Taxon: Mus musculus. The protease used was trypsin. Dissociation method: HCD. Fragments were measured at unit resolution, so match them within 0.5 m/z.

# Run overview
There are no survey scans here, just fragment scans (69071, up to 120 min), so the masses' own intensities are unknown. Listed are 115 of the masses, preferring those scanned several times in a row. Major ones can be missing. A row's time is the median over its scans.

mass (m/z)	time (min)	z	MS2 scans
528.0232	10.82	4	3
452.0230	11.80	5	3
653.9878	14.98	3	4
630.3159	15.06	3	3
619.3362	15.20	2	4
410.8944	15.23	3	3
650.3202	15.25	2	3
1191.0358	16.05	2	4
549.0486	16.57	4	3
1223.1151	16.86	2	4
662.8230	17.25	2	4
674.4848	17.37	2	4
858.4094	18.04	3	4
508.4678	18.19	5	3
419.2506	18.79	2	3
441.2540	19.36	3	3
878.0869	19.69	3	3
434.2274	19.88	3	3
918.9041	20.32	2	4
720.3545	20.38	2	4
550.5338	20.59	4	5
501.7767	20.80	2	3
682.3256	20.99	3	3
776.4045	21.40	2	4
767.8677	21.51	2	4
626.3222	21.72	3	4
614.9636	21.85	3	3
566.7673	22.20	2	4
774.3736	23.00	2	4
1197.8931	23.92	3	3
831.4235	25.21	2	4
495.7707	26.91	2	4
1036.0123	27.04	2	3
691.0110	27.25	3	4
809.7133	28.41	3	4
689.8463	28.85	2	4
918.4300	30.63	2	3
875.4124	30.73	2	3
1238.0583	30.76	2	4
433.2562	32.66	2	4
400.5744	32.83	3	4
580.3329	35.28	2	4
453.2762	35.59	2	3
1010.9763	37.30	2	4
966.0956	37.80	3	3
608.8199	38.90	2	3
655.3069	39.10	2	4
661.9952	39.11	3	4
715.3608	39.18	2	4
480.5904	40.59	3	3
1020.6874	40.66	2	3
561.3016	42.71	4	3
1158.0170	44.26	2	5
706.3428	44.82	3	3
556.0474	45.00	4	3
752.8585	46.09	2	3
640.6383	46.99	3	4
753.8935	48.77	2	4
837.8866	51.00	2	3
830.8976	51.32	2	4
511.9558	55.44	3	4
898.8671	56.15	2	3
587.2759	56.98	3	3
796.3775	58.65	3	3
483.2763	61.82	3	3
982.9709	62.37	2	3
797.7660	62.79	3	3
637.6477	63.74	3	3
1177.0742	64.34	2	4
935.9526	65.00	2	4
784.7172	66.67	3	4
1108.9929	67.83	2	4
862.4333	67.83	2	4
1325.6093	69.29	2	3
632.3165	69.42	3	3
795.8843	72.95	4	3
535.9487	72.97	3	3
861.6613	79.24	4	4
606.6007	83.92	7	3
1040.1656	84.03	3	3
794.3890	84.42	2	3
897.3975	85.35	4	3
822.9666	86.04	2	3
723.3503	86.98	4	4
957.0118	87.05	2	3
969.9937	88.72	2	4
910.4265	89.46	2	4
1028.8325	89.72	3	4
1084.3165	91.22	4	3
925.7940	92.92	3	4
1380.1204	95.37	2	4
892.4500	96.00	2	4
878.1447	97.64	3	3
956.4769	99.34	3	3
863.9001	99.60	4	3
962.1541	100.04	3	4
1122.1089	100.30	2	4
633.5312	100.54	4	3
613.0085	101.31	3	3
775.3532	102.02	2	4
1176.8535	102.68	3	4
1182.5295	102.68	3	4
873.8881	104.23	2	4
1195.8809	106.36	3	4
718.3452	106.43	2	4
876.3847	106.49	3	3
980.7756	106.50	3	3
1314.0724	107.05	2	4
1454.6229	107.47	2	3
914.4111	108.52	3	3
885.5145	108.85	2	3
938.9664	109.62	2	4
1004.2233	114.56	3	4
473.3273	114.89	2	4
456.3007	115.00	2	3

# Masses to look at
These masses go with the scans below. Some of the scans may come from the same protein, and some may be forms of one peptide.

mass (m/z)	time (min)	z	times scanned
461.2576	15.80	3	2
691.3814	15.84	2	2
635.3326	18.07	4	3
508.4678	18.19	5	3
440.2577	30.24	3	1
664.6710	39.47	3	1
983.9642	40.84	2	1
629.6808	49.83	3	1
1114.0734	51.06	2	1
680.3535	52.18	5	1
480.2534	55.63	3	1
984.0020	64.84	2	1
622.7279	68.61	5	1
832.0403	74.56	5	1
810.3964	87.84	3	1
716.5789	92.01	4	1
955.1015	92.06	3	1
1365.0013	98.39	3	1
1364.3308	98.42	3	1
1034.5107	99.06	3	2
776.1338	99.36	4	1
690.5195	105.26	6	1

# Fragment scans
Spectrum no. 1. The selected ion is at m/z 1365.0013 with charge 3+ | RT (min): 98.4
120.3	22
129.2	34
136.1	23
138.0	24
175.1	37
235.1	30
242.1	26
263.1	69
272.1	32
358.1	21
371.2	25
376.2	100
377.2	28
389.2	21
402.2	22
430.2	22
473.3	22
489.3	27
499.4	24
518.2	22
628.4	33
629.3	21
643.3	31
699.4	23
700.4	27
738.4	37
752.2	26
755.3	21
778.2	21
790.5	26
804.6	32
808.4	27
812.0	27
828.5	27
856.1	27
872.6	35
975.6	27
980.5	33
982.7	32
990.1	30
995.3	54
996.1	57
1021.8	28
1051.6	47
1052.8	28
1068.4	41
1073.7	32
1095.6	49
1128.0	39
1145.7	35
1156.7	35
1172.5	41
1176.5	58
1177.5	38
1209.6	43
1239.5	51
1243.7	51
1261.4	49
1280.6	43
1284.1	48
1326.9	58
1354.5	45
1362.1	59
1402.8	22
Sequence: DFIIQTGDPTGTGRGGESIFGQLYGDQASFFEAEKVPR isolated at M+2
ID confidence: 0.85
Could also be: none found
From: Peptidyl-prolyl cis-trans isomerase-like 4 (Ppil4, Q9CXG3)
Matched peaks:
120.3	22	n/a
129.2	34	n/a
136.1	23	Y immonium
138.0	24	n/a
175.1	37	y1
235.1	30	a2
242.1	26	n/a
263.1	69	b2
272.1	32	y2
358.1	21	b3-H2O
371.2	25	y3
376.2	100	b3
377.2	28	b3 M+1
389.2	21	n/a
402.2	22	n/a
430.2	22	n/a
473.3	22	n/a
489.3	27	b4
499.4	24	y4
518.2	22	n/a
628.4	33	y5
629.3	21	n/a
643.3	31	n/a
699.4	23	y6
700.4	27	b6-H2O
738.4	37	n/a
752.2	26	n/a
755.3	21	n/a
778.2	21	n/a
790.5	26	n/a
804.6	32	n/a
808.4	27	n/a
812.0	27	n/a
828.5	27	y7
856.1	27	n/a
872.6	35	y15++
975.6	27	y8
980.5	33	n/a
982.7	32	n/a
990.1	30	n/a
995.3	54	n/a
996.1	57	n/a
1021.8	28	y18++
1051.6	47	n/a
1052.8	28	n/a
1068.4	41	n/a
1073.7	32	n/a
1095.6	49	n/a
1128.0	39	n/a
1145.7	35	b11
1156.7	35	n/a
1172.5	41	n/a
1176.5	58	n/a
1177.5	38	n/a
1209.6	43	y10
1239.5	51	y35+++
1243.7	51	n/a
1261.4	49	n/a
1280.6	43	y11
1284.1	48	n/a
1326.9	58	n/a
1354.5	45	n/a
1362.1	59	n/a
1402.8	22	n/a

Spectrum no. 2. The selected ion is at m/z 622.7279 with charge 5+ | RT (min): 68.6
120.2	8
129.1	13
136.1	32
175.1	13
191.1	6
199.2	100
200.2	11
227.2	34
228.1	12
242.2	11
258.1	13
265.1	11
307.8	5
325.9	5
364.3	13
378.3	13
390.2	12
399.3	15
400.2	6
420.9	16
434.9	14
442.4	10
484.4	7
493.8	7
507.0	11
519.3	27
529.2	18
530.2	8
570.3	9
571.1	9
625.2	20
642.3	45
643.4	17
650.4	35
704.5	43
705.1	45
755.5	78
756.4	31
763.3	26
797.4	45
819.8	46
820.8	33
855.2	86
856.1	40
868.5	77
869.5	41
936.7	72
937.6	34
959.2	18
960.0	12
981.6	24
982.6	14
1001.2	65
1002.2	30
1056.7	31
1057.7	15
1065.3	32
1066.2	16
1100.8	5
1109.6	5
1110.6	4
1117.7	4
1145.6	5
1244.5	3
Sequence: LLAARDDLLQEYTEQRLNVAFMESKR
ID confidence: 0.99
Could also be: none found
From: Supervillin (Svil, Q8K4L3)
Matched peaks:
120.2	8	F immonium
129.1	13	n/a
136.1	32	Y immonium
175.1	13	y1
191.1	6	n/a
199.2	100	a2
200.2	11	n/a
227.2	34	b2
228.1	12	n/a
242.2	11	n/a
258.1	13	n/a
265.1	11	n/a
307.8	5	n/a
325.9	5	y5++
364.3	13	n/a
378.3	13	b7++
390.2	12	y3
399.3	15	y6++
400.2	6	n/a
420.9	16	n/a
434.9	14	b8++ or y7++
442.4	10	n/a
484.4	7	y8++
493.8	7	n/a
507.0	11	n/a
519.3	27	y4
529.2	18	n/a
530.2	8	n/a
570.3	9	y14+++
571.1	9	n/a
625.2	20	n/a
642.3	45	n/a
643.4	17	n/a
650.4	35	y5
704.5	43	n/a
705.1	45	n/a
755.5	78	b7
756.4	31	b7 M+1
763.3	26	n/a
797.4	45	y6
819.8	46	n/a
820.8	33	n/a
855.2	86	y14++
856.1	40	n/a
868.5	77	y7 or b8
869.5	41	n/a
936.7	72	y15++
937.6	34	n/a
959.2	18	n/a
960.0	12	n/a
981.6	24	b9
982.6	14	b9 M+1
1001.2	65	y16++
1002.2	30	n/a
1056.7	31	n/a
1057.7	15	n/a
1065.3	32	y17++
1066.2	16	n/a
1100.8	5	n/a
1109.6	5	b10
1110.6	4	b10 M+1
1117.7	4	n/a
1145.6	5	n/a
1244.5	3	n/a

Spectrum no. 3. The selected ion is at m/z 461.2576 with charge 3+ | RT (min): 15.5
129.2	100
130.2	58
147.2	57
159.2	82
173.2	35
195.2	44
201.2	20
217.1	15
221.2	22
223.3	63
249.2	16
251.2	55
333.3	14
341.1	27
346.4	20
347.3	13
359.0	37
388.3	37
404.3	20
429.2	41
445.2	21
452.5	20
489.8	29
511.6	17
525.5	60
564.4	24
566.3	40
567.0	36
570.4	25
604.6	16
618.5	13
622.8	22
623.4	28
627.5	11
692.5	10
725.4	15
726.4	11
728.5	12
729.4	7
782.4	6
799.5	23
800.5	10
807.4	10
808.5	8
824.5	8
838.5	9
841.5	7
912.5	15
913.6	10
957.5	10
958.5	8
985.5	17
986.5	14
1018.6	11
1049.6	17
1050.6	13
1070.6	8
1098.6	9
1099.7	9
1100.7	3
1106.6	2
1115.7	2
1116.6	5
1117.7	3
Sequence: HLITVREEAWK
ID confidence: 0.99
Could also be: none found
From: Supervillin (Svil, Q8K4L3)
Matched peaks:
129.2	100	y1-H2O
130.2	58	n/a
147.2	57	y1
159.2	82	W immonium
173.2	35	n/a
195.2	44	n/a
201.2	20	n/a
217.1	15	n/a
221.2	22	n/a
223.3	63	a2
249.2	16	n/a
251.2	55	b2
333.3	14	y2
341.1	27	n/a
346.4	20	n/a
347.3	13	n/a
359.0	37	n/a
388.3	37	n/a
404.3	20	y3
429.2	41	n/a
445.2	21	n/a
452.5	20	n/a
489.8	29	b8++
511.6	17	n/a
525.5	60	b9++
564.4	24	b5
566.3	40	y9++
567.0	36	n/a
570.4	25	n/a
604.6	16	n/a
618.5	13	b10++
622.8	22	y10++
623.4	28	n/a
627.5	11	n/a
692.5	10	n/a
725.4	15	n/a
726.4	11	n/a
728.5	12	n/a
729.4	7	n/a
782.4	6	n/a
799.5	23	n/a
800.5	10	n/a
807.4	10	n/a
808.5	8	n/a
824.5	8	n/a
838.5	9	n/a
841.5	7	n/a
912.5	15	n/a
913.6	10	n/a
957.5	10	n/a
958.5	8	n/a
985.5	17	n/a
986.5	14	n/a
1018.6	11	y8
1049.6	17	b9
1050.6	13	b9 M+1
1070.6	8	n/a
1098.6	9	n/a
1099.7	9	n/a
1100.7	3	n/a
1106.6	2	n/a
1115.7	2	n/a
1116.6	5	n/a
1117.7	3	n/a

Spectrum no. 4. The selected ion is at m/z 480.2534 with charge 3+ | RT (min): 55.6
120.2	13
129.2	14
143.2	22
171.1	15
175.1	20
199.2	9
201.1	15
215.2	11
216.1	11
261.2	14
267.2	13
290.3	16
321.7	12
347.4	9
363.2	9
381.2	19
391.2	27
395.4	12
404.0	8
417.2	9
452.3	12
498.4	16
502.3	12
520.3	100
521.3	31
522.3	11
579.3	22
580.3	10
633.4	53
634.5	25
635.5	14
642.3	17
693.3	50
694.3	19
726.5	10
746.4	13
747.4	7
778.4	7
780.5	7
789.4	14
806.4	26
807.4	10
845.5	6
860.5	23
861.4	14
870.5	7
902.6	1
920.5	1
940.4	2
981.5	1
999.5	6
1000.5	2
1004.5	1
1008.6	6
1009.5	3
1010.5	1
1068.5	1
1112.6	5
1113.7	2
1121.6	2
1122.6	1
Sequence: HENVVNLIEICR
ID confidence: 0.99
Could also be: none found
From: Cyclin-dependent kinase 9 (Cdk9, Q99J95)
Matched peaks:
120.2	13	n/a
129.2	14	n/a
143.2	22	n/a
171.1	15	n/a
175.1	20	y1
199.2	9	n/a
201.1	15	n/a
215.2	11	n/a
216.1	11	n/a
261.2	14	n/a
267.2	13	b2
290.3	16	b5++
321.7	12	n/a
347.4	9	b6++
363.2	9	b3-H2O
381.2	19	b3
391.2	27	y3
395.4	12	n/a
404.0	8	b7++
417.2	9	n/a
452.3	12	n/a
498.4	16	n/a
502.3	12	y4-H2O
520.3	100	y4
521.3	31	y4 M+1
522.3	11	n/a
579.3	22	b5
580.3	10	b5 M+1
633.4	53	y5
634.5	25	y5 M+1
635.5	14	n/a
642.3	17	y11-H2O++
693.3	50	b6
694.3	19	b6 M+1
726.5	10	n/a
746.4	13	y6
747.4	7	y6 M+1
778.4	7	a7
780.5	7	n/a
789.4	14	b7-NH3
806.4	26	b7
807.4	10	b7 M+1
845.5	6	n/a
860.5	23	y7
861.4	14	y7 M+1
870.5	7	n/a
902.6	1	n/a
920.5	1	n/a
940.4	2	n/a
981.5	1	n/a
999.5	6	n/a
1000.5	2	n/a
1004.5	1	n/a
1008.6	6	n/a
1009.5	3	n/a
1010.5	1	n/a
1068.5	1	n/a
1112.6	5	n/a
1113.7	2	n/a
1121.6	2	n/a
1122.6	1	n/a

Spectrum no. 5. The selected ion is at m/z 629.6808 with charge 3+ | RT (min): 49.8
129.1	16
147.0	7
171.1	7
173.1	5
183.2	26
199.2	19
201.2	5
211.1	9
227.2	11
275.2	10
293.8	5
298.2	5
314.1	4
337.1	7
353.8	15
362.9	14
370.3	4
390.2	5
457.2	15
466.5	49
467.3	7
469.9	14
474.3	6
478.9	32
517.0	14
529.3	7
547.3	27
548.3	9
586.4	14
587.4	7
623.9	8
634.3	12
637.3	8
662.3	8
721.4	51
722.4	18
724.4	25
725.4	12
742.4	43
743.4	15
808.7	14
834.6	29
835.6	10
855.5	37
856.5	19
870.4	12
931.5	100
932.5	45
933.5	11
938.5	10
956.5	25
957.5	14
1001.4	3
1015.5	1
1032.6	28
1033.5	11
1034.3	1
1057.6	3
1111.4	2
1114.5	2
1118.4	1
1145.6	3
Sequence: KGLASPTSITPISSPLCSK
ID confidence: 0.99
Could also be: none found
From: Supervillin (Svil, Q8K4L3)
Matched peaks:
129.1	16	y1-H2O
147.0	7	y1
171.1	7	n/a
173.1	5	n/a
183.2	26	n/a
199.2	19	n/a
201.2	5	n/a
211.1	9	n/a
227.2	11	n/a
275.2	10	n/a
293.8	5	n/a
298.2	5	n/a
314.1	4	n/a
337.1	7	y3
353.8	15	n/a
362.9	14	n/a
370.3	4	b4
390.2	5	n/a
457.2	15	b5
466.5	49	y9++
467.3	7	n/a
469.9	14	b10-H2O++
474.3	6	n/a
478.9	32	b10++
517.0	14	y10++
529.3	7	y5-H2O
547.3	27	y5
548.3	9	y5 M+1
586.4	14	n/a
587.4	7	n/a
623.9	8	prec-H2O+++
634.3	12	y6
637.3	8	b7-H2O
662.3	8	b14-NH3++ or b14-H2O++
721.4	51	y7
722.4	18	y7 M+1
724.4	25	b8-H2O
725.4	12	n/a
742.4	43	b8
743.4	15	b8 M+1
808.7	14	n/a
834.6	29	y8
835.6	10	y8 M+1
855.5	37	b9
856.5	19	b9 M+1
870.4	12	n/a
931.5	100	y9
932.5	45	y9 M+1
933.5	11	n/a
938.5	10	n/a
956.5	25	b10
957.5	14	b10 M+1
1001.4	3	n/a
1015.5	1	n/a
1032.6	28	y10
1033.5	11	y10 M+1
1034.3	1	n/a
1057.6	3	n/a
1111.4	2	n/a
1114.5	2	n/a
1118.4	1	n/a
1145.6	3	y11

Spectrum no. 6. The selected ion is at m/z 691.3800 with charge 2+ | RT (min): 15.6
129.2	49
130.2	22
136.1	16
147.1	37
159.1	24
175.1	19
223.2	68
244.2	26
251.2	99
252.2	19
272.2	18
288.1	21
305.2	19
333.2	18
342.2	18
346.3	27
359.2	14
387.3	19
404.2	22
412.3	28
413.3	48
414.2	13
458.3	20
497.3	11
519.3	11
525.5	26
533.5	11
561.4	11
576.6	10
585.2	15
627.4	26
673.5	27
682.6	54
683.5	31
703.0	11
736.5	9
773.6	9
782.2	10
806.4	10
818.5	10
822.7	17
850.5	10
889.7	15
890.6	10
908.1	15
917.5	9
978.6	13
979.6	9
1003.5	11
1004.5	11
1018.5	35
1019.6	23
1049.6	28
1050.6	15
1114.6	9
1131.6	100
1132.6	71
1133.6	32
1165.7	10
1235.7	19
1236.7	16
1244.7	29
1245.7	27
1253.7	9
The same neutral mass as scan 3, in a different charge state and at about the same time. Shared peaks include scan 3's b2, b9, b9++, y1, y2, y3 and y8.
Sequence: HLITVREEAWK
ID confidence: 0.99
Could also be: none found
From: Supervillin (Svil, Q8K4L3)
Matched peaks:
129.2	49	y1-H2O
130.2	22	n/a
136.1	16	n/a
147.1	37	y1
159.1	24	W immonium
175.1	19	n/a
223.2	68	a2
244.2	26	n/a
251.2	99	b2
252.2	19	n/a
272.2	18	n/a
288.1	21	n/a
305.2	19	n/a
333.2	18	y2
342.2	18	n/a
346.3	27	b3-H2O
359.2	14	n/a
387.3	19	y3-NH3
404.2	22	y3
412.3	28	n/a
413.3	48	n/a
414.2	13	n/a
458.3	20	n/a
497.3	11	n/a
519.3	11	n/a
525.5	26	b9++
533.5	11	n/a
561.4	11	n/a
576.6	10	n/a
585.2	15	n/a
627.4	26	n/a
673.5	27	n/a
682.6	54	prec-H2O++
683.5	31	n/a
703.0	11	n/a
736.5	9	n/a
773.6	9	n/a
782.2	10	n/a
806.4	10	n/a
818.5	10	y6
822.7	17	n/a
850.5	10	n/a
889.7	15	n/a
890.6	10	n/a
908.1	15	n/a
917.5	9	y7
978.6	13	b8
979.6	9	b8 M+1
1003.5	11	n/a
1004.5	11	n/a
1018.5	35	y8
1019.6	23	y8 M+1
1049.6	28	b9
1050.6	15	b9 M+1
1114.6	9	y9-NH3
1131.6	100	y9
1132.6	71	y9 M+1
1133.6	32	n/a
1165.7	10	n/a
1235.7	19	b10
1236.7	16	b10 M+1
1244.7	29	y10
1245.7	27	y10 M+1
1253.7	9	n/a

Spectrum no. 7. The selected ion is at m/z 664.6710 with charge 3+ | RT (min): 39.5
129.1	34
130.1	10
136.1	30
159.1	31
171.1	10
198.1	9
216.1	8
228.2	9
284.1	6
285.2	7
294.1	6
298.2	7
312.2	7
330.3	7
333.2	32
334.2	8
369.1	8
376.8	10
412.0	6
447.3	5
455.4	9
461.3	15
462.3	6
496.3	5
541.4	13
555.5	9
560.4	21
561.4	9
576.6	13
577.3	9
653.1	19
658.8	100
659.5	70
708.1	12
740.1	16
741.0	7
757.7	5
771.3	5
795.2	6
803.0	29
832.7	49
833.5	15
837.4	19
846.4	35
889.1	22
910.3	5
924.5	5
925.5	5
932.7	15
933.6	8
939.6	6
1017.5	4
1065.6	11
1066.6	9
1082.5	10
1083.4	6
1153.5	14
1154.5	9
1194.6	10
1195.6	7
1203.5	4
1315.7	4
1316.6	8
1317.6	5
Sequence: QSIGQFHEGDAYVVKWK
ID confidence: 0.99
Could also be: none found
From: Supervillin (Svil, Q8K4L3)
Matched peaks:
129.1	34	y1-H2O
130.1	10	n/a
136.1	30	Y immonium
159.1	31	W immonium
171.1	10	n/a
198.1	9	b2-H2O
216.1	8	b2
228.2	9	n/a
284.1	6	n/a
285.2	7	n/a
294.1	6	n/a
298.2	7	n/a
312.2	7	b3-NH3
330.3	7	y5++
333.2	32	y2
334.2	8	n/a
369.1	8	b4-NH3
376.8	10	n/a
412.0	6	y6++
447.3	5	y7++
455.4	9	b8-H2O++
461.3	15	y3
462.3	6	y3 M+1
496.3	5	n/a
541.4	13	b10-H2O++
555.5	9	y14+++
560.4	21	y4
561.4	9	y4 M+1
576.6	13	n/a
577.3	9	n/a
653.1	19	n/a
658.8	100	prec-H2O+++
659.5	70	y5
708.1	12	b13-H2O++
740.1	16	y12++
741.0	7	n/a
757.7	5	n/a
771.3	5	n/a
795.2	6	n/a
803.0	29	n/a
832.7	49	y14++
833.5	15	n/a
837.4	19	n/a
846.4	35	n/a
889.1	22	y15++
910.3	5	n/a
924.5	5	n/a
925.5	5	n/a
932.7	15	y16++
933.6	8	n/a
939.6	6	n/a
1017.5	4	n/a
1065.6	11	y9
1066.6	9	y9 M+1
1082.5	10	b10-NH3
1083.4	6	b10-NH3 M+1
1153.5	14	b11-NH3
1154.5	9	b11-NH3 M+1
1194.6	10	y10
1195.6	7	y10 M+1
1203.5	4	n/a
1315.7	4	b12-H2O
1316.6	8	b12-NH3
1317.6	5	b12-NH3 M+1

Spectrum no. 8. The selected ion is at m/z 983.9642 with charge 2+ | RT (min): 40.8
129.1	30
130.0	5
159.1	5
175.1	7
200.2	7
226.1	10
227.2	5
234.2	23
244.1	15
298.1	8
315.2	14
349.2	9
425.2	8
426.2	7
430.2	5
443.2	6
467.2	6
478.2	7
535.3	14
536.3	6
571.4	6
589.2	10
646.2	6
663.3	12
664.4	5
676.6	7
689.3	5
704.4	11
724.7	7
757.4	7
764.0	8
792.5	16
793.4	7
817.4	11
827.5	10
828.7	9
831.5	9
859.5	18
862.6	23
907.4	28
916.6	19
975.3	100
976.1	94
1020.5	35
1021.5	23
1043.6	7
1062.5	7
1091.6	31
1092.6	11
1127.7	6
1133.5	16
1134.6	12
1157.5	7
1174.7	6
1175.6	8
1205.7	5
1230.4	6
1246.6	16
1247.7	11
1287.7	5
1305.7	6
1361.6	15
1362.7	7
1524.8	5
Sequence: QDAKYDLILDEQGEDSK
ID confidence: 0.99
Could also be: none found
From: Peptidyl-prolyl cis-trans isomerase-like 4 (Ppil4, Q9CXG3)
Matched peaks:
129.1	30	y1-H2O
130.0	5	n/a
159.1	5	n/a
175.1	7	n/a
200.2	7	n/a
226.1	10	b2-H2O
227.2	5	n/a
234.2	23	y2
244.1	15	b2
298.1	8	b3-NH3
315.2	14	b3
349.2	9	y3
425.2	8	b4-H2O
426.2	7	n/a
430.2	5	n/a
443.2	6	b4
467.2	6	n/a
478.2	7	y4
535.3	14	y5
536.3	6	y5 M+1
571.4	6	n/a
589.2	10	b5-NH3
646.2	6	y6-NH3
663.3	12	y6
664.4	5	y6 M+1
676.6	7	n/a
689.3	5	n/a
704.4	11	b6-NH3
724.7	7	n/a
757.4	7	n/a
764.0	8	n/a
792.5	16	y7
793.4	7	y7 M+1
817.4	11	b7-NH3
827.5	10	n/a
828.7	9	n/a
831.5	9	n/a
859.5	18	n/a
862.6	23	y15++
907.4	28	y8
916.6	19	n/a
975.3	100	prec-H2O++
976.1	94	n/a
1020.5	35	y9
1021.5	23	y9 M+1
1043.6	7	b9-NH3
1062.5	7	n/a
1091.6	31	n/a
1092.6	11	n/a
1127.7	6	n/a
1133.5	16	y10
1134.6	12	y10 M+1
1157.5	7	b10-H2O
1174.7	6	n/a
1175.6	8	b10
1205.7	5	n/a
1230.4	6	n/a
1246.6	16	y11
1247.7	11	y11 M+1
1287.7	5	b11-NH3
1305.7	6	n/a
1361.6	15	y12
1362.7	7	y12 M+1
1524.8	5	y13

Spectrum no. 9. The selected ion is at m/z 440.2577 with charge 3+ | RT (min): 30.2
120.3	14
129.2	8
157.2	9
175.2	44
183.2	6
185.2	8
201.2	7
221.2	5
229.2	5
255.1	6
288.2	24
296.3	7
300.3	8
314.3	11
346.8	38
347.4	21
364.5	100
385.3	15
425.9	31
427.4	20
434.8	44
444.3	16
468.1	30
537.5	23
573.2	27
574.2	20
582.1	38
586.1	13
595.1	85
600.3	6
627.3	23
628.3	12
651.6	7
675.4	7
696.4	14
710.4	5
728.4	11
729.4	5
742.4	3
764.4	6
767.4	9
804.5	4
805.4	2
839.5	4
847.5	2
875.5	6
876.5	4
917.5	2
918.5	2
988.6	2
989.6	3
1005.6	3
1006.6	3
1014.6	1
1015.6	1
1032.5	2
Sequence: LDRLETFLRR
ID confidence: 0.99
Could also be: none found
From: Supervillin (Svil, Q8K4L3)
Matched peaks:
120.3	14	F immonium
129.2	8	n/a
157.2	9	y1-H2O
175.2	44	y1
183.2	6	n/a
185.2	8	n/a
201.2	7	a2
221.2	5	n/a
229.2	5	b2
255.1	6	n/a
288.2	24	n/a
296.3	7	y4++
300.3	8	n/a
314.3	11	b5++
346.8	38	y5++
347.4	21	n/a
364.5	100	y8+++ or b6++
385.3	15	b3
425.9	31	n/a
427.4	20	y3-NH3
434.8	44	n/a
444.3	16	y3
468.1	30	y7++
537.5	23	n/a
573.2	27	b9++
574.2	20	n/a
582.1	38	n/a
586.1	13	n/a
595.1	85	n/a
600.3	6	n/a
627.3	23	b5
628.3	12	b5 M+1
651.6	7	n/a
675.4	7	y5-NH3
696.4	14	n/a
710.4	5	b6-H2O
728.4	11	b6
729.4	5	b6 M+1
742.4	3	n/a
764.4	6	n/a
767.4	9	n/a
804.5	4	y6-NH3
805.4	2	y6-NH3 M+1
839.5	4	n/a
847.5	2	n/a
875.5	6	b7
876.5	4	b7 M+1
917.5	2	y7-NH3
918.5	2	n/a
988.6	2	b8
989.6	3	n/a
1005.6	3	n/a
1006.6	3	n/a
1014.6	1	n/a
1015.6	1	n/a
1032.5	2	n/a

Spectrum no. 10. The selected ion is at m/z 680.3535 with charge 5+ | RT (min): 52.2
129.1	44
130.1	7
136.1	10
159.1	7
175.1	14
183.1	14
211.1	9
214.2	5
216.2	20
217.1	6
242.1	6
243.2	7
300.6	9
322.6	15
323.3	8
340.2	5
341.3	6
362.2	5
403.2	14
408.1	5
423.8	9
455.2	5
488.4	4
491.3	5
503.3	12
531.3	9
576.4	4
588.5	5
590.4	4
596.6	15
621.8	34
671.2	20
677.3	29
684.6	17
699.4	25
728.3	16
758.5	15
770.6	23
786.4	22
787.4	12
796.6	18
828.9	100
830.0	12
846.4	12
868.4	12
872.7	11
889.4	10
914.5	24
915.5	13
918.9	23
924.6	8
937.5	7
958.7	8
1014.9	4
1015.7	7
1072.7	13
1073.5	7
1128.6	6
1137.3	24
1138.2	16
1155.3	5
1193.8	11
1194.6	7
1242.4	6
Sequence: SRGTTPVSKPLEDIEARPDMQLESDLKLDR isolated at M+1
ID confidence: 0.75
Could also be: SRGTTPVSKPLEDIEARPDMQ[Deamidated]LESDLKLDR (prob. 0.10)
From: Supervillin (Svil, Q8K4L3)
Matched peaks (first sequence):
129.1	44	n/a
130.1	7	n/a
136.1	10	n/a
159.1	7	n/a
175.1	14	y1
183.1	14	n/a
211.1	9	n/a
214.2	5	n/a
216.2	20	a2
217.1	6	n/a
242.1	6	n/a
243.2	7	n/a
300.6	9	b6++
322.6	15	y5++
323.3	8	n/a
340.2	5	n/a
341.3	6	n/a
362.2	5	n/a
403.2	14	y3
408.1	5	n/a
423.8	9	y7++
455.2	5	n/a
488.4	4	y8++
491.3	5	n/a
503.3	12	b5
531.3	9	y4
576.4	4	n/a
588.5	5	n/a
590.4	4	n/a
596.6	15	y15+++
621.8	34	n/a
671.2	20	n/a
677.3	29	n/a
684.6	17	n/a
699.4	25	b7
728.3	16	n/a
758.5	15	y19+++ or a8
770.6	23	b21+++
786.4	22	b8
787.4	12	b8 M+1
796.6	18	n/a
828.9	100	y21+++
830.0	12	n/a
846.4	12	y7
868.4	12	n/a
872.7	11	n/a
889.4	10	n/a
914.5	24	b9
915.5	13	b9 M+1
918.9	23	n/a
924.6	8	n/a
937.5	7	n/a
958.7	8	y16++
1014.9	4	n/a
1015.7	7	n/a
1072.7	13	y18++
1073.5	7	n/a
1128.6	6	n/a
1137.3	24	y19++
1138.2	16	n/a
1155.3	5	b21++
1193.8	11	y20++
1194.6	7	n/a
1242.4	6	y21++

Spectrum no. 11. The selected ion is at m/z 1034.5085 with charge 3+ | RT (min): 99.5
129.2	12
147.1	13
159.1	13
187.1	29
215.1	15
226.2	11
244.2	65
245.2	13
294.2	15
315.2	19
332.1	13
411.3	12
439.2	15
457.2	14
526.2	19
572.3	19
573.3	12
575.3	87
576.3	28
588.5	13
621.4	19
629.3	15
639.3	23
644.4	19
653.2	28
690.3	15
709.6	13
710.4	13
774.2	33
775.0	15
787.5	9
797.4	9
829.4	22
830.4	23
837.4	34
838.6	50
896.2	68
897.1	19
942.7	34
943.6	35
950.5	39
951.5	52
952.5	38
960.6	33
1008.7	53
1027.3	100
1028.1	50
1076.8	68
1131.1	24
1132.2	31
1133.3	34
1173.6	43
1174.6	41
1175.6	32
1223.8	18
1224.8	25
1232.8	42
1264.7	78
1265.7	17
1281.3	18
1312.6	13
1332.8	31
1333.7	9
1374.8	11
Sequence: SVDHSIPRSPVELEEDFDVIFDPYAPK
ID confidence: 0.99
Could also be: none found
From: Supervillin (Svil, Q8K4L3)
Matched peaks:
129.2	12	y1-H2O
147.1	13	y1
159.1	13	a2
187.1	29	b2
215.1	15	n/a
226.2	11	y2-H2O
244.2	65	y2
245.2	13	n/a
294.2	15	n/a
315.2	19	y3
332.1	13	n/a
411.3	12	n/a
439.2	15	b4
457.2	14	n/a
526.2	19	b5
572.3	19	n/a
573.3	12	n/a
575.3	87	y5
576.3	28	y5 M+1
588.5	13	b11++
621.4	19	b6-H2O
629.3	15	n/a
639.3	23	b6
644.4	19	n/a
653.2	28	b12++
690.3	15	y6
709.6	13	b13++
710.4	13	n/a
774.2	33	b14++
775.0	15	n/a
787.5	9	n/a
797.4	9	n/a
829.4	22	b15-H2O++
830.4	23	n/a
837.4	34	y7
838.6	50	b15++
896.2	68	b16++
897.1	19	n/a
942.7	34	n/a
943.6	35	n/a
950.5	39	y8
951.5	52	a9
952.5	38	n/a
960.6	33	b17-H2O++
1008.7	53	n/a
1027.3	100	b18++
1028.1	50	n/a
1076.8	68	b19++
1131.1	24	n/a
1132.2	31	n/a
1133.3	34	b20++
1173.6	43	n/a
1174.6	41	n/a
1175.6	32	n/a
1223.8	18	n/a
1224.8	25	n/a
1232.8	42	n/a
1264.7	78	n/a
1265.7	17	n/a
1281.3	18	n/a
1312.6	13	b23++
1332.8	31	n/a
1333.7	9	n/a
1374.8	11	n/a

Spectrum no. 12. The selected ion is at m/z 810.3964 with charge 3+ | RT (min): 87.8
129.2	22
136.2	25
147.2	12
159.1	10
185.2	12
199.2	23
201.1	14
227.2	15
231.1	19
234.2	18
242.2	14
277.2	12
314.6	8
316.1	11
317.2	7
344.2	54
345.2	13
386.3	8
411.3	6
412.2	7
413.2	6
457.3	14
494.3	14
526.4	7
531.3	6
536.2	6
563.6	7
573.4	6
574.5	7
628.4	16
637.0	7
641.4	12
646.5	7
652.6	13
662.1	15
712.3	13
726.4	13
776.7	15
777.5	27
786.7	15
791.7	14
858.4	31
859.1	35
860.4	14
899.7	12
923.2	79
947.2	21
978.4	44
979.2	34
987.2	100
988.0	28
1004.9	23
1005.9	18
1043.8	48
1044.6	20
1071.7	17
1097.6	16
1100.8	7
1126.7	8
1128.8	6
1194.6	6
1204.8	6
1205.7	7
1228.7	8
Sequence: DDLLQEYTEQRLNVAFMESK
ID confidence: 0.99
Could also be: none found
From: Supervillin (Svil, Q8K4L3)
Matched peaks:
129.2	22	y1-H2O
136.2	25	Y immonium
147.2	12	y1
159.1	10	n/a
185.2	12	n/a
199.2	23	n/a
201.1	14	n/a
227.2	15	n/a
231.1	19	b2
234.2	18	y2
242.2	14	n/a
277.2	12	n/a
314.6	8	n/a
316.1	11	a3
317.2	7	n/a
344.2	54	b3
345.2	13	n/a
386.3	8	n/a
411.3	6	n/a
412.2	7	n/a
413.2	6	n/a
457.3	14	b4
494.3	14	y4
526.4	7	n/a
531.3	6	n/a
536.2	6	n/a
563.6	7	n/a
573.4	6	n/a
574.5	7	n/a
628.4	16	n/a
637.0	7	n/a
641.4	12	y5
646.5	7	n/a
652.6	13	n/a
662.1	15	y11++
712.3	13	y6
726.4	13	y12++
776.7	15	n/a
777.5	27	n/a
786.7	15	n/a
791.7	14	n/a
858.4	31	y14++
859.1	35	n/a
860.4	14	n/a
899.7	12	n/a
923.2	79	y15++
947.2	21	n/a
978.4	44	b8
979.2	34	n/a
987.2	100	y16++
988.0	28	n/a
1004.9	23	n/a
1005.9	18	n/a
1043.8	48	y17++
1044.6	20	n/a
1071.7	17	n/a
1097.6	16	n/a
1100.8	7	n/a
1126.7	8	n/a
1128.8	6	n/a
1194.6	6	y10
1204.8	6	n/a
1205.7	7	n/a
1228.7	8	n/a

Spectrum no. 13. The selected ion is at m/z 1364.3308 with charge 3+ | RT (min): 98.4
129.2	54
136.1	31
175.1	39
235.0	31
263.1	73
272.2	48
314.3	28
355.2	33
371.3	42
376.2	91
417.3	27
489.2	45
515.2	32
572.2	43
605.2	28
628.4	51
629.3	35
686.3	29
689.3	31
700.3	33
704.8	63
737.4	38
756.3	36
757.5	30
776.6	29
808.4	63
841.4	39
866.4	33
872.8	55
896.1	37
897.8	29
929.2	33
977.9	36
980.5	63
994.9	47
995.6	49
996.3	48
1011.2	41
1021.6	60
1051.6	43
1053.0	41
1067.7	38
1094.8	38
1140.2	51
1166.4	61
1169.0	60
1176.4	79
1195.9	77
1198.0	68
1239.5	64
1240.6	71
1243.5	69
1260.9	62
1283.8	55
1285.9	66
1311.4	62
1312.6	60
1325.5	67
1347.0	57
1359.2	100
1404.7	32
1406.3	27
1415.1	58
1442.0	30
Sequence: DFIIQTGDPTGTGRGGESIFGQLYGDQASFFEAEKVPR
ID confidence: 0.90
Could also be: none found
From: Peptidyl-prolyl cis-trans isomerase-like 4 (Ppil4, Q9CXG3)
Matched peaks:
129.2	54	n/a
136.1	31	Y immonium
175.1	39	y1
235.0	31	a2
263.1	73	b2
272.2	48	y2
314.3	28	n/a
355.2	33	n/a
371.3	42	y3
376.2	91	b3
417.3	27	n/a
489.2	45	b4
515.2	32	n/a
572.2	43	n/a
605.2	28	y10++
628.4	51	y5
629.3	35	n/a
686.3	29	n/a
689.3	31	n/a
700.3	33	n/a
704.8	63	n/a
737.4	38	n/a
756.3	36	n/a
757.5	30	n/a
776.6	29	n/a
808.4	63	n/a
841.4	39	n/a
866.4	33	n/a
872.8	55	n/a
896.1	37	n/a
897.8	29	n/a
929.2	33	n/a
977.9	36	n/a
980.5	63	n/a
994.9	47	n/a
995.6	49	n/a
996.3	48	n/a
1011.2	41	n/a
1021.6	60	n/a
1051.6	43	n/a
1053.0	41	n/a
1067.7	38	n/a
1094.8	38	n/a
1140.2	51	n/a
1166.4	61	n/a
1169.0	60	n/a
1176.4	79	n/a
1195.9	77	n/a
1198.0	68	n/a
1239.5	64	y35+++
1240.6	71	n/a
1243.5	69	n/a
1260.9	62	n/a
1283.8	55	n/a
1285.9	66	n/a
1311.4	62	n/a
1312.6	60	n/a
1325.5	67	n/a
1347.0	57	n/a
1359.2	100	n/a
1404.7	32	n/a
1406.3	27	b27++
1415.1	58	n/a
1442.0	30	b28++

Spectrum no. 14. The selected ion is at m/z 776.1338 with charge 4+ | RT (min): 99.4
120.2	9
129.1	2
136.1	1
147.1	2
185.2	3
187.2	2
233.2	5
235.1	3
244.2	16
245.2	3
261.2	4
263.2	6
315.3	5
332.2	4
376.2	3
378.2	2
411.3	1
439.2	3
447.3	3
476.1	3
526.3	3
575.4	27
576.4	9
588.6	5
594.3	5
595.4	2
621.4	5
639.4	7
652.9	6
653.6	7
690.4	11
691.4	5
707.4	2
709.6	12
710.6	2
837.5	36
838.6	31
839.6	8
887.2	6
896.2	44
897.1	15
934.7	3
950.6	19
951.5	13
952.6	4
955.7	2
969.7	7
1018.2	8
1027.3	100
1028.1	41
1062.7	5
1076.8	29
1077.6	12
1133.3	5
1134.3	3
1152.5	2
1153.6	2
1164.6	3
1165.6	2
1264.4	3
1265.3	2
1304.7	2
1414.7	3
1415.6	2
Same neutral mass as scan 11, in a different charge state and at about the same time. The peaks in common include scan 11's b20++, y1, y2, y3, y5, y6, y7 and y8.
Sequence: SVDHSIPRSPVELEEDFDVIFDPYAPK
ID confidence: 0.99
Could also be: none found
From: Supervillin (Svil, Q8K4L3)
Matched peaks:
120.2	9	F immonium
129.1	2	y1-H2O
136.1	1	Y immonium
147.1	2	y1
185.2	3	n/a
187.2	2	b2
233.2	5	n/a
235.1	3	n/a
244.2	16	y2
245.2	3	n/a
261.2	4	n/a
263.2	6	n/a
315.3	5	y3
332.2	4	n/a
376.2	3	n/a
378.2	2	n/a
411.3	1	n/a
439.2	3	b4
447.3	3	n/a
476.1	3	n/a
526.3	3	b5
575.4	27	y5
576.4	9	y5 M+1
588.6	5	b11++
594.3	5	n/a
595.4	2	n/a
621.4	5	b6-H2O
639.4	7	b6
652.9	6	b12++
653.6	7	n/a
690.4	11	y6
691.4	5	y6 M+1
707.4	2	n/a
709.6	12	b13++
710.6	2	n/a
837.5	36	y7
838.6	31	n/a
839.6	8	n/a
887.2	6	n/a
896.2	44	b16++
897.1	15	n/a
934.7	3	n/a
950.6	19	y8
951.5	13	y8 M+1
952.6	4	n/a
955.7	2	n/a
969.7	7	b17++
1018.2	8	n/a
1027.3	100	b18++
1028.1	41	n/a
1062.7	5	n/a
1076.8	29	b19++
1077.6	12	n/a
1133.3	5	b20++
1134.3	3	n/a
1152.5	2	n/a
1153.6	2	n/a
1164.6	3	y10
1165.6	2	y10 M+1
1264.4	3	n/a
1265.3	2	n/a
1304.7	2	b12
1414.7	3	n/a
1415.6	2	n/a

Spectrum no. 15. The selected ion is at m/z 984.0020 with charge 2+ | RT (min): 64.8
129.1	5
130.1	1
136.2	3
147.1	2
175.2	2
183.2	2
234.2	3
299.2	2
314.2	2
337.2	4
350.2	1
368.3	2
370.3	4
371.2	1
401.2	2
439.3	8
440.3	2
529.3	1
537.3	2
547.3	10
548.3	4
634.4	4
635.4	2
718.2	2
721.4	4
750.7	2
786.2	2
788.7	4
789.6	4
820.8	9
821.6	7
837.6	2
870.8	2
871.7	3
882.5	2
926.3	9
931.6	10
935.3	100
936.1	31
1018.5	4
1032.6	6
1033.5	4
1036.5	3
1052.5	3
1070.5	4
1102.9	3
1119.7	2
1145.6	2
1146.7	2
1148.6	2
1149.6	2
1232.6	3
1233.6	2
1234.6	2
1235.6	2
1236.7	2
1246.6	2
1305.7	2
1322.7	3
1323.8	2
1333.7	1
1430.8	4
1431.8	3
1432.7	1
Relative to scan 5, the neutral mass is about 79.97 Da heavier. Recurring here: that scan's b4, y1, y3, y5, y7, y9, y10 and y11. Moved by the same mass: scan 5's b5 to 537.3, b10 to 1036.5.
Sequence: KGLAS[Phospho]PTSITPISSPLCSK
ID confidence: 0.98
Could also be: none found
From: Supervillin (Svil, Q8K4L3)
Matched peaks:
129.1	5	y1-H2O
130.1	1	n/a
136.2	3	n/a
147.1	2	y1
175.2	2	n/a
183.2	2	n/a
234.2	3	y2
299.2	2	b3
314.2	2	n/a
337.2	4	y3
350.2	1	n/a
368.3	2	n/a
370.3	4	b4
371.2	1	b4 M+1
401.2	2	n/a
439.3	8	b5-H3PO4
440.3	2	b5-H3PO4 M+1
529.3	1	y5-H2O
537.3	2	b5
547.3	10	y5
548.3	4	y5 M+1
634.4	4	n/a
635.4	2	n/a
718.2	2	n/a
721.4	4	y7
750.7	2	n/a
786.2	2	y16-H3PO4++
788.7	4	n/a
789.6	4	n/a
820.8	9	n/a
821.6	7	n/a
837.6	2	b9-H3PO4
870.8	2	n/a
871.7	3	n/a
882.5	2	n/a
926.3	9	n/a
931.6	10	y9
935.3	100	prec-H3PO4++
936.1	31	n/a
1018.5	4	b10-H2O
1032.6	6	y10
1033.5	4	y10 M+1
1036.5	3	b10
1052.5	3	n/a
1070.5	4	n/a
1102.9	3	n/a
1119.7	2	n/a
1145.6	2	y11
1146.7	2	y11 M+1
1148.6	2	b12-H3PO4
1149.6	2	n/a
1232.6	3	y12
1233.6	2	y12 M+1
1234.6	2	n/a
1235.6	2	n/a
1236.7	2	n/a
1246.6	2	n/a
1305.7	2	n/a
1322.7	3	b14-H3PO4
1323.8	2	b14-H3PO4 M+1
1333.7	1	n/a
1430.8	4	y14
1431.8	3	y14 M+1
1432.7	1	n/a

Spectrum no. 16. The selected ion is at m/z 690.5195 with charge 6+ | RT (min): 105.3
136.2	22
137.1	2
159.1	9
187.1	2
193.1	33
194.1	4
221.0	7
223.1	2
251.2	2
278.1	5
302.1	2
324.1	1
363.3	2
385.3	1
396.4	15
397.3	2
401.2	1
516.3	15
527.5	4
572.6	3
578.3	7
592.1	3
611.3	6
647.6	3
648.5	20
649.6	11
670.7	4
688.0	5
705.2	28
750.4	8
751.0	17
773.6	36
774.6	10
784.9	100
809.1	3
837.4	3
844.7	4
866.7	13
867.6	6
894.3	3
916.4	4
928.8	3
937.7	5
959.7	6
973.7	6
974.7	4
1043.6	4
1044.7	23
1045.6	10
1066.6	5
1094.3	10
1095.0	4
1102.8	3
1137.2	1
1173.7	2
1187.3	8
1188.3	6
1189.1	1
Sequence: GYGLVEGDDRRQFEIATVSVDVWHILEFDYSRLPR
ID confidence: 0.90
Could also be: none found
From: Supervillin (Svil, Q8K4L3)
Matched peaks:
136.2	22	Y immonium
137.1	2	n/a
159.1	9	W immonium
187.1	2	n/a
193.1	33	a2
194.1	4	n/a
221.0	7	b2
223.1	2	n/a
251.2	2	n/a
278.1	5	b3
302.1	2	n/a
324.1	1	n/a
363.3	2	n/a
385.3	1	y3
396.4	15	y6++ or b8++
397.3	2	n/a
401.2	1	n/a
516.3	15	n/a
527.5	4	n/a
572.6	3	n/a
578.3	7	n/a
592.1	3	n/a
611.3	6	y5-NH3
647.6	3	n/a
648.5	20	y10++
649.6	11	n/a
670.7	4	n/a
688.0	5	n/a
705.2	28	y11++
750.4	8	n/a
751.0	17	n/a
773.6	36	y12++
774.6	10	n/a
784.9	100	n/a
809.1	3	n/a
837.4	3	n/a
844.7	4	n/a
866.7	13	y13++
867.6	6	n/a
894.3	3	n/a
916.4	4	n/a
928.8	3	n/a
937.7	5	n/a
959.7	6	n/a
973.7	6	y15++
974.7	4	n/a
1043.6	4	n/a
1044.7	23	n/a
1045.6	10	n/a
1066.6	5	y17++
1094.3	10	n/a
1095.0	4	n/a
1102.8	3	n/a
1137.2	1	n/a
1173.7	2	n/a
1187.3	8	n/a
1188.3	6	n/a
1189.1	1	n/a

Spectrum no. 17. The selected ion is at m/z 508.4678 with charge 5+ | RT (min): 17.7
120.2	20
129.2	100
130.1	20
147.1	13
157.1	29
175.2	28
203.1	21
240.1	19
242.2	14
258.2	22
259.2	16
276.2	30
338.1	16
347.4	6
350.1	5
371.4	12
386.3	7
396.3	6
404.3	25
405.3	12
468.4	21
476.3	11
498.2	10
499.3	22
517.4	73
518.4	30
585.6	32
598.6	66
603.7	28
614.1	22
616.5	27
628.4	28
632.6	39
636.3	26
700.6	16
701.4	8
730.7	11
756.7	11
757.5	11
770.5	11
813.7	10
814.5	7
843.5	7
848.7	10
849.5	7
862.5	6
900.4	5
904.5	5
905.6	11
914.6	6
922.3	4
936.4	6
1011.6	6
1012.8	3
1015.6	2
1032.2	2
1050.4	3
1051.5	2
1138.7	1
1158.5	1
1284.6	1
Sequence: SDFKEYEKEQDKPANLVLKEK
ID confidence: 0.99
Could also be: none found
From: Peptidyl-prolyl cis-trans isomerase-like 4 (Ppil4, Q9CXG3)
Matched peaks:
120.2	20	F immonium
129.2	100	y1-H2O
130.1	20	n/a
147.1	13	y1
157.1	29	n/a
175.2	28	a2
203.1	21	b2
240.1	19	n/a
242.2	14	n/a
258.2	22	y2-H2O
259.2	16	n/a
276.2	30	y2
338.1	16	n/a
347.4	6	n/a
350.1	5	b3
371.4	12	n/a
386.3	7	y3-H2O
396.3	6	n/a
404.3	25	y3
405.3	12	n/a
468.4	21	n/a
476.3	11	n/a
498.2	10	n/a
499.3	22	y4-H2O
517.4	73	y4
518.4	30	y4 M+1
585.6	32	n/a
598.6	66	n/a
603.7	28	n/a
614.1	22	n/a
616.5	27	y5
628.4	28	n/a
632.6	39	n/a
636.3	26	n/a
700.6	16	b11++
701.4	8	n/a
730.7	11	y18+++
756.7	11	y13++
757.5	11	n/a
770.5	11	b6
813.7	10	n/a
814.5	7	n/a
843.5	7	y7
848.7	10	b14++
849.5	7	n/a
862.5	6	n/a
900.4	5	n/a
904.5	5	n/a
905.6	11	b15++
914.6	6	y8
922.3	4	n/a
936.4	6	n/a
1011.6	6	n/a
1012.8	3	n/a
1015.6	2	n/a
1032.2	2	n/a
1050.4	3	n/a
1051.5	2	n/a
1138.7	1	n/a
1158.5	1	n/a
1284.6	1	b10

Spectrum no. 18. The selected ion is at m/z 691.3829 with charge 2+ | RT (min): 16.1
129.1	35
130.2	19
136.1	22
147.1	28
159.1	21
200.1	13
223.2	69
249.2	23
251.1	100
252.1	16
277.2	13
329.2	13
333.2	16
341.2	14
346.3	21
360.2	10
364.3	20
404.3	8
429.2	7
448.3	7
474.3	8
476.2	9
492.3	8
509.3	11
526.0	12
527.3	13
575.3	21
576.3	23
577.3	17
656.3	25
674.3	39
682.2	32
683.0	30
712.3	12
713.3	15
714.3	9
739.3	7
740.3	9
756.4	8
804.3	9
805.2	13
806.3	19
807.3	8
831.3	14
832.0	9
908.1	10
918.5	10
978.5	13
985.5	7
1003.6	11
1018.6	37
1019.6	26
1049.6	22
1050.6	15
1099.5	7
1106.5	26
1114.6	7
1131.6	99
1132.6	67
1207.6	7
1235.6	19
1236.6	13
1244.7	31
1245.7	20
The same neutral mass as scan 3, at another charge. Shared peaks include scan 3's b2, b9, y1, y2, y3 and y8.
Sequence: HLITVREEAWK
ID confidence: 0.99
Could also be: none found
From: Supervillin (Svil, Q8K4L3)
Matched peaks:
129.1	35	y1-H2O
130.2	19	n/a
136.1	22	n/a
147.1	28	y1
159.1	21	W immonium
200.1	13	n/a
223.2	69	a2
249.2	23	n/a
251.1	100	b2
252.1	16	n/a
277.2	13	n/a
329.2	13	n/a
333.2	16	y2
341.2	14	n/a
346.3	21	b3-H2O
360.2	10	n/a
364.3	20	b3
404.3	8	y3
429.2	7	n/a
448.3	7	b4-NH3
474.3	8	n/a
476.2	9	n/a
492.3	8	n/a
509.3	11	n/a
526.0	12	n/a
527.3	13	n/a
575.3	21	n/a
576.3	23	n/a
577.3	17	n/a
656.3	25	n/a
674.3	39	n/a
682.2	32	prec-H2O++
683.0	30	n/a
712.3	12	n/a
713.3	15	n/a
714.3	9	n/a
739.3	7	n/a
740.3	9	n/a
756.4	8	n/a
804.3	9	n/a
805.2	13	n/a
806.3	19	n/a
807.3	8	n/a
831.3	14	n/a
832.0	9	n/a
908.1	10	n/a
918.5	10	n/a
978.5	13	b8
985.5	7	n/a
1003.6	11	n/a
1018.6	37	y8
1019.6	26	y8 M+1
1049.6	22	b9
1050.6	15	b9 M+1
1099.5	7	n/a
1106.5	26	n/a
1114.6	7	y9-NH3
1131.6	99	y9
1132.6	67	y9 M+1
1207.6	7	a10
1235.6	19	b10
1236.6	13	b10 M+1
1244.7	31	y10
1245.7	20	y10 M+1

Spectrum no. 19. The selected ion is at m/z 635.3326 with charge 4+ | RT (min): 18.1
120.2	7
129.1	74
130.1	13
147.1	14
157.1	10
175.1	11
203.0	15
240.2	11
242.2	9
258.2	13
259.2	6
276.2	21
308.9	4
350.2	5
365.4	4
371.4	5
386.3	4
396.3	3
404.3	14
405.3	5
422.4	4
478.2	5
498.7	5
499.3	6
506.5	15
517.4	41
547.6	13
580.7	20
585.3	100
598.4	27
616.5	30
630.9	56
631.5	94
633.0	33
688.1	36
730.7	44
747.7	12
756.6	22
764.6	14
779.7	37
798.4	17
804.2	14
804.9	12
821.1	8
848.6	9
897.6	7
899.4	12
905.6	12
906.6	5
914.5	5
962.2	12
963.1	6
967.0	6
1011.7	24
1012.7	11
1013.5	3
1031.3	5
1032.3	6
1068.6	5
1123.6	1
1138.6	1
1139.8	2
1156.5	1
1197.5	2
The same neutral mass as scan 17, in a different charge state and at about the same time. Recurring here: scan 17's y1, y2, y3, y4, y5, y8, y13++ and y18+++.
Sequence: SDFKEYEKEQDKPANLVLKEK
ID confidence: 0.99
Could also be: none found
From: Peptidyl-prolyl cis-trans isomerase-like 4 (Ppil4, Q9CXG3)
Matched peaks:
120.2	7	F immonium
129.1	74	y1-H2O
130.1	13	n/a
147.1	14	y1
157.1	10	n/a
175.1	11	a2
203.0	15	b2
240.2	11	n/a
242.2	9	n/a
258.2	13	y2-H2O
259.2	6	n/a
276.2	21	y2
308.9	4	y5++
350.2	5	b3
365.4	4	y6++
371.4	5	n/a
386.3	4	y3-H2O
396.3	3	n/a
404.3	14	y3
405.3	5	y3 M+1
422.4	4	y7++
478.2	5	b4
498.7	5	n/a
499.3	6	n/a
506.5	15	y9++
517.4	41	y4
547.6	13	y14+++
580.7	20	n/a
585.3	100	n/a
598.4	27	y5-H2O
616.5	30	y5
630.9	56	prec-H2O++++
631.5	94	n/a
633.0	33	n/a
688.1	36	y17+++
730.7	44	y18+++
747.7	12	y13-H2O++
756.6	22	y13++
764.6	14	b12++
779.7	37	y19+++
798.4	17	b20+++
804.2	14	b13-H2O++
804.9	12	n/a
821.1	8	n/a
848.6	9	b14++
897.6	7	y8-NH3
899.4	12	b7
905.6	12	b15++
906.6	5	n/a
914.5	5	y8
962.2	12	b16++
963.1	6	n/a
967.0	6	n/a
1011.7	24	y9
1012.7	11	y9 M+1
1013.5	3	n/a
1031.3	5	y17++
1032.3	6	n/a
1068.6	5	n/a
1123.6	1	n/a
1138.6	1	b9-H2O
1139.8	2	y10
1156.5	1	b9
1197.5	2	n/a

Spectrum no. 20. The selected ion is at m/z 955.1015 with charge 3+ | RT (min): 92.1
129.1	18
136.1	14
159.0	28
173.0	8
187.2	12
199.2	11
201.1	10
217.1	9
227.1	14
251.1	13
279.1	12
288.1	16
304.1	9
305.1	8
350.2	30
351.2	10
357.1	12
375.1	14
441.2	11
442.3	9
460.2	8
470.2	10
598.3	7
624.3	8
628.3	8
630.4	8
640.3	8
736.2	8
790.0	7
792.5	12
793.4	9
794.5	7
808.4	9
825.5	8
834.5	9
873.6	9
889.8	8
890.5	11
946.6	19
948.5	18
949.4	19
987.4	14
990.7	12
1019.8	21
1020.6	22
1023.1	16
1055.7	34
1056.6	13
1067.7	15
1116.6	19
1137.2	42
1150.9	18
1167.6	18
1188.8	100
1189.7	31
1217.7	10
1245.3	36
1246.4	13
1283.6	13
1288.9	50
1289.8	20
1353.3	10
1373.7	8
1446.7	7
Sequence: TGESLCYAFIEFEKEEDCEKAFFK
ID confidence: 0.99
Could also be: none found
From: Peptidyl-prolyl cis-trans isomerase-like 4 (Ppil4, Q9CXG3)
Matched peaks:
129.1	18	y1-H2O
136.1	14	Y immonium
159.0	28	b2
173.0	8	n/a
187.2	12	n/a
199.2	11	n/a
201.1	10	n/a
217.1	9	n/a
227.1	14	n/a
251.1	13	n/a
279.1	12	n/a
288.1	16	b3
304.1	9	n/a
305.1	8	n/a
350.2	30	n/a
351.2	10	n/a
357.1	12	b4-H2O
375.1	14	b4
441.2	11	y3
442.3	9	n/a
460.2	8	a5
470.2	10	b5-H2O
598.3	7	n/a
624.3	8	n/a
628.3	8	n/a
630.4	8	n/a
640.3	8	y5
736.2	8	b7-H2O
790.0	7	n/a
792.5	12	n/a
793.4	9	n/a
794.5	7	n/a
808.4	9	n/a
825.5	8	y13++
834.5	9	n/a
873.6	9	n/a
889.8	8	y14++
890.5	11	n/a
946.6	19	y15++
948.5	18	n/a
949.4	19	prec-H2O+++
987.4	14	y8
990.7	12	n/a
1019.8	21	y16++
1020.6	22	n/a
1023.1	16	n/a
1055.7	34	y17++
1056.6	13	n/a
1067.7	15	n/a
1116.6	19	y9
1137.2	42	y18++
1150.9	18	n/a
1167.6	18	b20-H2O++
1188.8	100	y19++
1189.7	31	n/a
1217.7	10	n/a
1245.3	36	y20++
1246.4	13	n/a
1283.6	13	n/a
1288.9	50	y21++
1289.8	20	n/a
1353.3	10	y22++
1373.7	8	y11
1446.7	7	n/a

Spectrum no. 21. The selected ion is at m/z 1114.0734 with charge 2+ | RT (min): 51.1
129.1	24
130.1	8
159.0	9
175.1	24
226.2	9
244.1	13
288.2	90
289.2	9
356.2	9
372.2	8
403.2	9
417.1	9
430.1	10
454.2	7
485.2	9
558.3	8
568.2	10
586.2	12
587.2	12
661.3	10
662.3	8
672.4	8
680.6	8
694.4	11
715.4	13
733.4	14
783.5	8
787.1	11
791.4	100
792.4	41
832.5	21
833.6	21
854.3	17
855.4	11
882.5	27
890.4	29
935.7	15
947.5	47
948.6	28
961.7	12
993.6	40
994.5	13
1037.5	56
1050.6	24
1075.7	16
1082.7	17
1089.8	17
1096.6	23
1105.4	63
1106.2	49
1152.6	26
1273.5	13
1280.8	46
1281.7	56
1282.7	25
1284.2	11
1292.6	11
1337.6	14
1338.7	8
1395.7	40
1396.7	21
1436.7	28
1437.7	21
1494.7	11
Sequence: KINETFVDKDFVPYQDIR
ID confidence: 0.99
Could also be: none found
From: Peptidyl-prolyl cis-trans isomerase-like 4 (Ppil4, Q9CXG3)
Matched peaks:
129.1	24	n/a
130.1	8	n/a
159.0	9	n/a
175.1	24	y1
226.2	9	n/a
244.1	13	n/a
288.2	90	y2
289.2	9	n/a
356.2	9	b3
372.2	8	n/a
403.2	9	y3
417.1	9	n/a
430.1	10	n/a
454.2	7	n/a
485.2	9	b4
558.3	8	a5
568.2	10	n/a
586.2	12	b5
587.2	12	n/a
661.3	10	n/a
662.3	8	n/a
672.4	8	n/a
680.6	8	n/a
694.4	11	y5
715.4	13	b6-H2O
733.4	14	b6
783.5	8	n/a
787.1	11	n/a
791.4	100	y6
792.4	41	y6 M+1
832.5	21	b7
833.6	21	n/a
854.3	17	n/a
855.4	11	n/a
882.5	27	n/a
890.4	29	y7
935.7	15	n/a
947.5	47	b8
948.6	28	b8 M+1
961.7	12	n/a
993.6	40	y16++
994.5	13	n/a
1037.5	56	y8
1050.6	24	n/a
1075.7	16	b9
1082.7	17	n/a
1089.8	17	n/a
1096.6	23	n/a
1105.4	63	prec-H2O++
1106.2	49	n/a
1152.6	26	y9
1273.5	13	n/a
1280.8	46	y10
1281.7	56	n/a
1282.7	25	n/a
1284.2	11	n/a
1292.6	11	n/a
1337.6	14	b11
1338.7	8	b11 M+1
1395.7	40	y11
1396.7	21	y11 M+1
1436.7	28	b12
1437.7	21	b12 M+1
1494.7	11	y12

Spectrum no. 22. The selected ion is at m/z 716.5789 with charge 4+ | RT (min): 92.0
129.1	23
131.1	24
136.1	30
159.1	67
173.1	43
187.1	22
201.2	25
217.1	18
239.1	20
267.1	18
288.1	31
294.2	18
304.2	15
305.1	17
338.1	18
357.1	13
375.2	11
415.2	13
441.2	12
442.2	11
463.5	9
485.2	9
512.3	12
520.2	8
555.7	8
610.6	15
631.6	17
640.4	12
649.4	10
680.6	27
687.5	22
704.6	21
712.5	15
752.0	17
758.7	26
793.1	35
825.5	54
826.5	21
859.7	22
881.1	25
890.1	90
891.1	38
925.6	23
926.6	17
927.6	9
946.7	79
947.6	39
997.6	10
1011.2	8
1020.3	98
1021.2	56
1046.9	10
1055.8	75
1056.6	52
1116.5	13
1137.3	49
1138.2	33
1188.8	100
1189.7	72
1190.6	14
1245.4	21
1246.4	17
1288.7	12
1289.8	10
The same neutral mass as scan 20, at another charge and at about the same time. Shared peaks include that scan's y13++, y14++, y15++, y16++, y17++, y18++, y19++ and y21++.
Sequence: TGESLCYAFIEFEKEEDCEKAFFK
ID confidence: 0.99
Could also be: none found
From: Peptidyl-prolyl cis-trans isomerase-like 4 (Ppil4, Q9CXG3)
Matched peaks:
129.1	23	y1-H2O
131.1	24	a2
136.1	30	Y immonium
159.1	67	b2
173.1	43	n/a
187.1	22	n/a
201.2	25	n/a
217.1	18	n/a
239.1	20	n/a
267.1	18	n/a
288.1	31	b3
294.2	18	y2
304.2	15	n/a
305.1	17	n/a
338.1	18	n/a
357.1	13	b4-H2O
375.2	11	b4
415.2	13	n/a
441.2	12	y3
442.2	11	n/a
463.5	9	n/a
485.2	9	n/a
512.3	12	y4
520.2	8	n/a
555.7	8	n/a
610.6	15	n/a
631.6	17	y15+++
640.4	12	y5
649.4	10	n/a
680.6	27	y16+++
687.5	22	y11++
704.6	21	n/a
712.5	15	n/a
752.0	17	y12++
758.7	26	y18+++
793.1	35	y19+++
825.5	54	y13++
826.5	21	n/a
859.7	22	y21+++
881.1	25	y14-H2O++
890.1	90	y14++
891.1	38	n/a
925.6	23	n/a
926.6	17	n/a
927.6	9	n/a
946.7	79	y15++
947.6	39	n/a
997.6	10	n/a
1011.2	8	y16-H2O++
1020.3	98	y16++
1021.2	56	n/a
1046.9	10	n/a
1055.8	75	y17++
1056.6	52	n/a
1116.5	13	y9
1137.3	49	y18++
1138.2	33	n/a
1188.8	100	y19++
1189.7	72	n/a
1190.6	14	n/a
1245.4	21	y10 or y20++
1246.4	17	n/a
1288.7	12	y21++
1289.8	10	n/a

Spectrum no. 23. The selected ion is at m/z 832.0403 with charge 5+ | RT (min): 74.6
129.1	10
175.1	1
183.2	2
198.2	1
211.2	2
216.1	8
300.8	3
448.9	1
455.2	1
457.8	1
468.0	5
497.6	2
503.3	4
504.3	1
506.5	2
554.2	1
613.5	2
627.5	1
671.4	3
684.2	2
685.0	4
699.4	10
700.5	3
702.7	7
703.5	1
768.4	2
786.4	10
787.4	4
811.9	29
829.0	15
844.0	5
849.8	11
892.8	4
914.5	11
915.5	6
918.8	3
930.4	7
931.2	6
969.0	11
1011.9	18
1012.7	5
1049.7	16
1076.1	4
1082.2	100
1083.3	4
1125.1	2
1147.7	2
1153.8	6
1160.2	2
Sequence: SRGTTPVSKPLEDIEARPDMQLESDLKLDRLETFLR
ID confidence: 0.90
Could also be: none found
From: Supervillin (Svil, Q8K4L3)
Matched peaks:
129.1	10	n/a
175.1	1	y1
183.2	2	n/a
198.2	1	n/a
211.2	2	n/a
216.1	8	a2
300.8	3	b6++
448.9	1	n/a
455.2	1	n/a
457.8	1	n/a
468.0	5	y7++
497.6	2	n/a
503.3	4	b5
504.3	1	b5 M+1
506.5	2	b10++
554.2	1	n/a
613.5	2	n/a
627.5	1	n/a
671.4	3	a7
684.2	2	n/a
685.0	4	b13++
699.4	10	b7
700.5	3	b7 M+1
702.7	7	n/a
703.5	1	n/a
768.4	2	n/a
786.4	10	b8
787.4	4	b8 M+1
811.9	29	n/a
829.0	15	n/a
844.0	5	n/a
849.8	11	y21+++
892.8	4	y22+++
914.5	11	b9
915.5	6	b9 M+1
918.8	3	n/a
930.4	7	y23+++
931.2	6	n/a
969.0	11	y24+++
1011.9	18	y25+++
1012.7	5	n/a
1049.7	16	y8
1076.1	4	n/a
1082.2	100	n/a
1083.3	4	n/a
1125.1	2	n/a
1147.7	2	n/a
1153.8	6	n/a
1160.2	2	y19++

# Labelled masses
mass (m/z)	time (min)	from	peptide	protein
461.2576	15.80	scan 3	HLITVREEAWK	Svil
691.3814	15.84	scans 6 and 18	HLITVREEAWK	Svil
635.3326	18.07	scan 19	SDFKEYEKEQDKPANLVLKEK	Ppil4
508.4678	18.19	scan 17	SDFKEYEKEQDKPANLVLKEK	Ppil4
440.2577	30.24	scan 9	LDRLETFLRR	Svil
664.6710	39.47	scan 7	QSIGQFHEGDAYVVKWK	Svil
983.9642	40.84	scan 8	QDAKYDLILDEQGEDSK	Ppil4
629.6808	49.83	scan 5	KGLASPTSITPISSPLCSK	Svil
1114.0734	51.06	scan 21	KINETFVDKDFVPYQDIR	Ppil4
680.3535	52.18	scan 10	SRGTTPVSKPLEDIEARPDMQLESDLKLDR isolated at M+1 (uncertain)	Svil
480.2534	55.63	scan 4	HENVVNLIEICR	Cdk9
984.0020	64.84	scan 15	KGLAS[Phospho]PTSITPISSPLCSK	Svil
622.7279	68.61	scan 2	LLAARDDLLQEYTEQRLNVAFMESKR	Svil
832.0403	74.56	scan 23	SRGTTPVSKPLEDIEARPDMQLESDLKLDRLETFLR	Svil
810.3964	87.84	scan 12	DDLLQEYTEQRLNVAFMESK	Svil
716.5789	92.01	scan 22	TGESLCYAFIEFEKEEDCEKAFFK	Ppil4
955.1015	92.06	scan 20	TGESLCYAFIEFEKEEDCEKAFFK	Ppil4
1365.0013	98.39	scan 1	DFIIQTGDPTGTGRGGESIFGQLYGDQASFFEAEKVPR isolated at M+2	Ppil4
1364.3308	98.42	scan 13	DFIIQTGDPTGTGRGGESIFGQLYGDQASFFEAEKVPR	Ppil4
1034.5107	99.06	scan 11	SVDHSIPRSPVELEEDFDVIFDPYAPK	Svil
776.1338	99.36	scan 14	SVDHSIPRSPVELEEDFDVIFDPYAPK	Svil
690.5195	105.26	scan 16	GYGLVEGDDRRQFEIATVSVDVWHILEFDYSRLPR	Svil

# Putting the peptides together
- Scans 1, 8, 13, 17, 19, 20, 21 and 22: 5 peptides of Peptidyl-prolyl cis-trans isomerase-like 4 (Ppil4, Q9CXG3). These scans cover residues 48-85, 138-155, 277-300, 334-354 and 359-375 of its 492 residues.
- Scans 2, 3, 5, 6, 7, 9, 10, 11, 12, 14, 15, 16, 18 and 23: 10 peptides of Supervillin (Svil, Q8K4L3). These scans cover residues 1145-1155, 1177-1232, 1270-1296, 1323-1348 and 1691-1742 of its 2170 residues.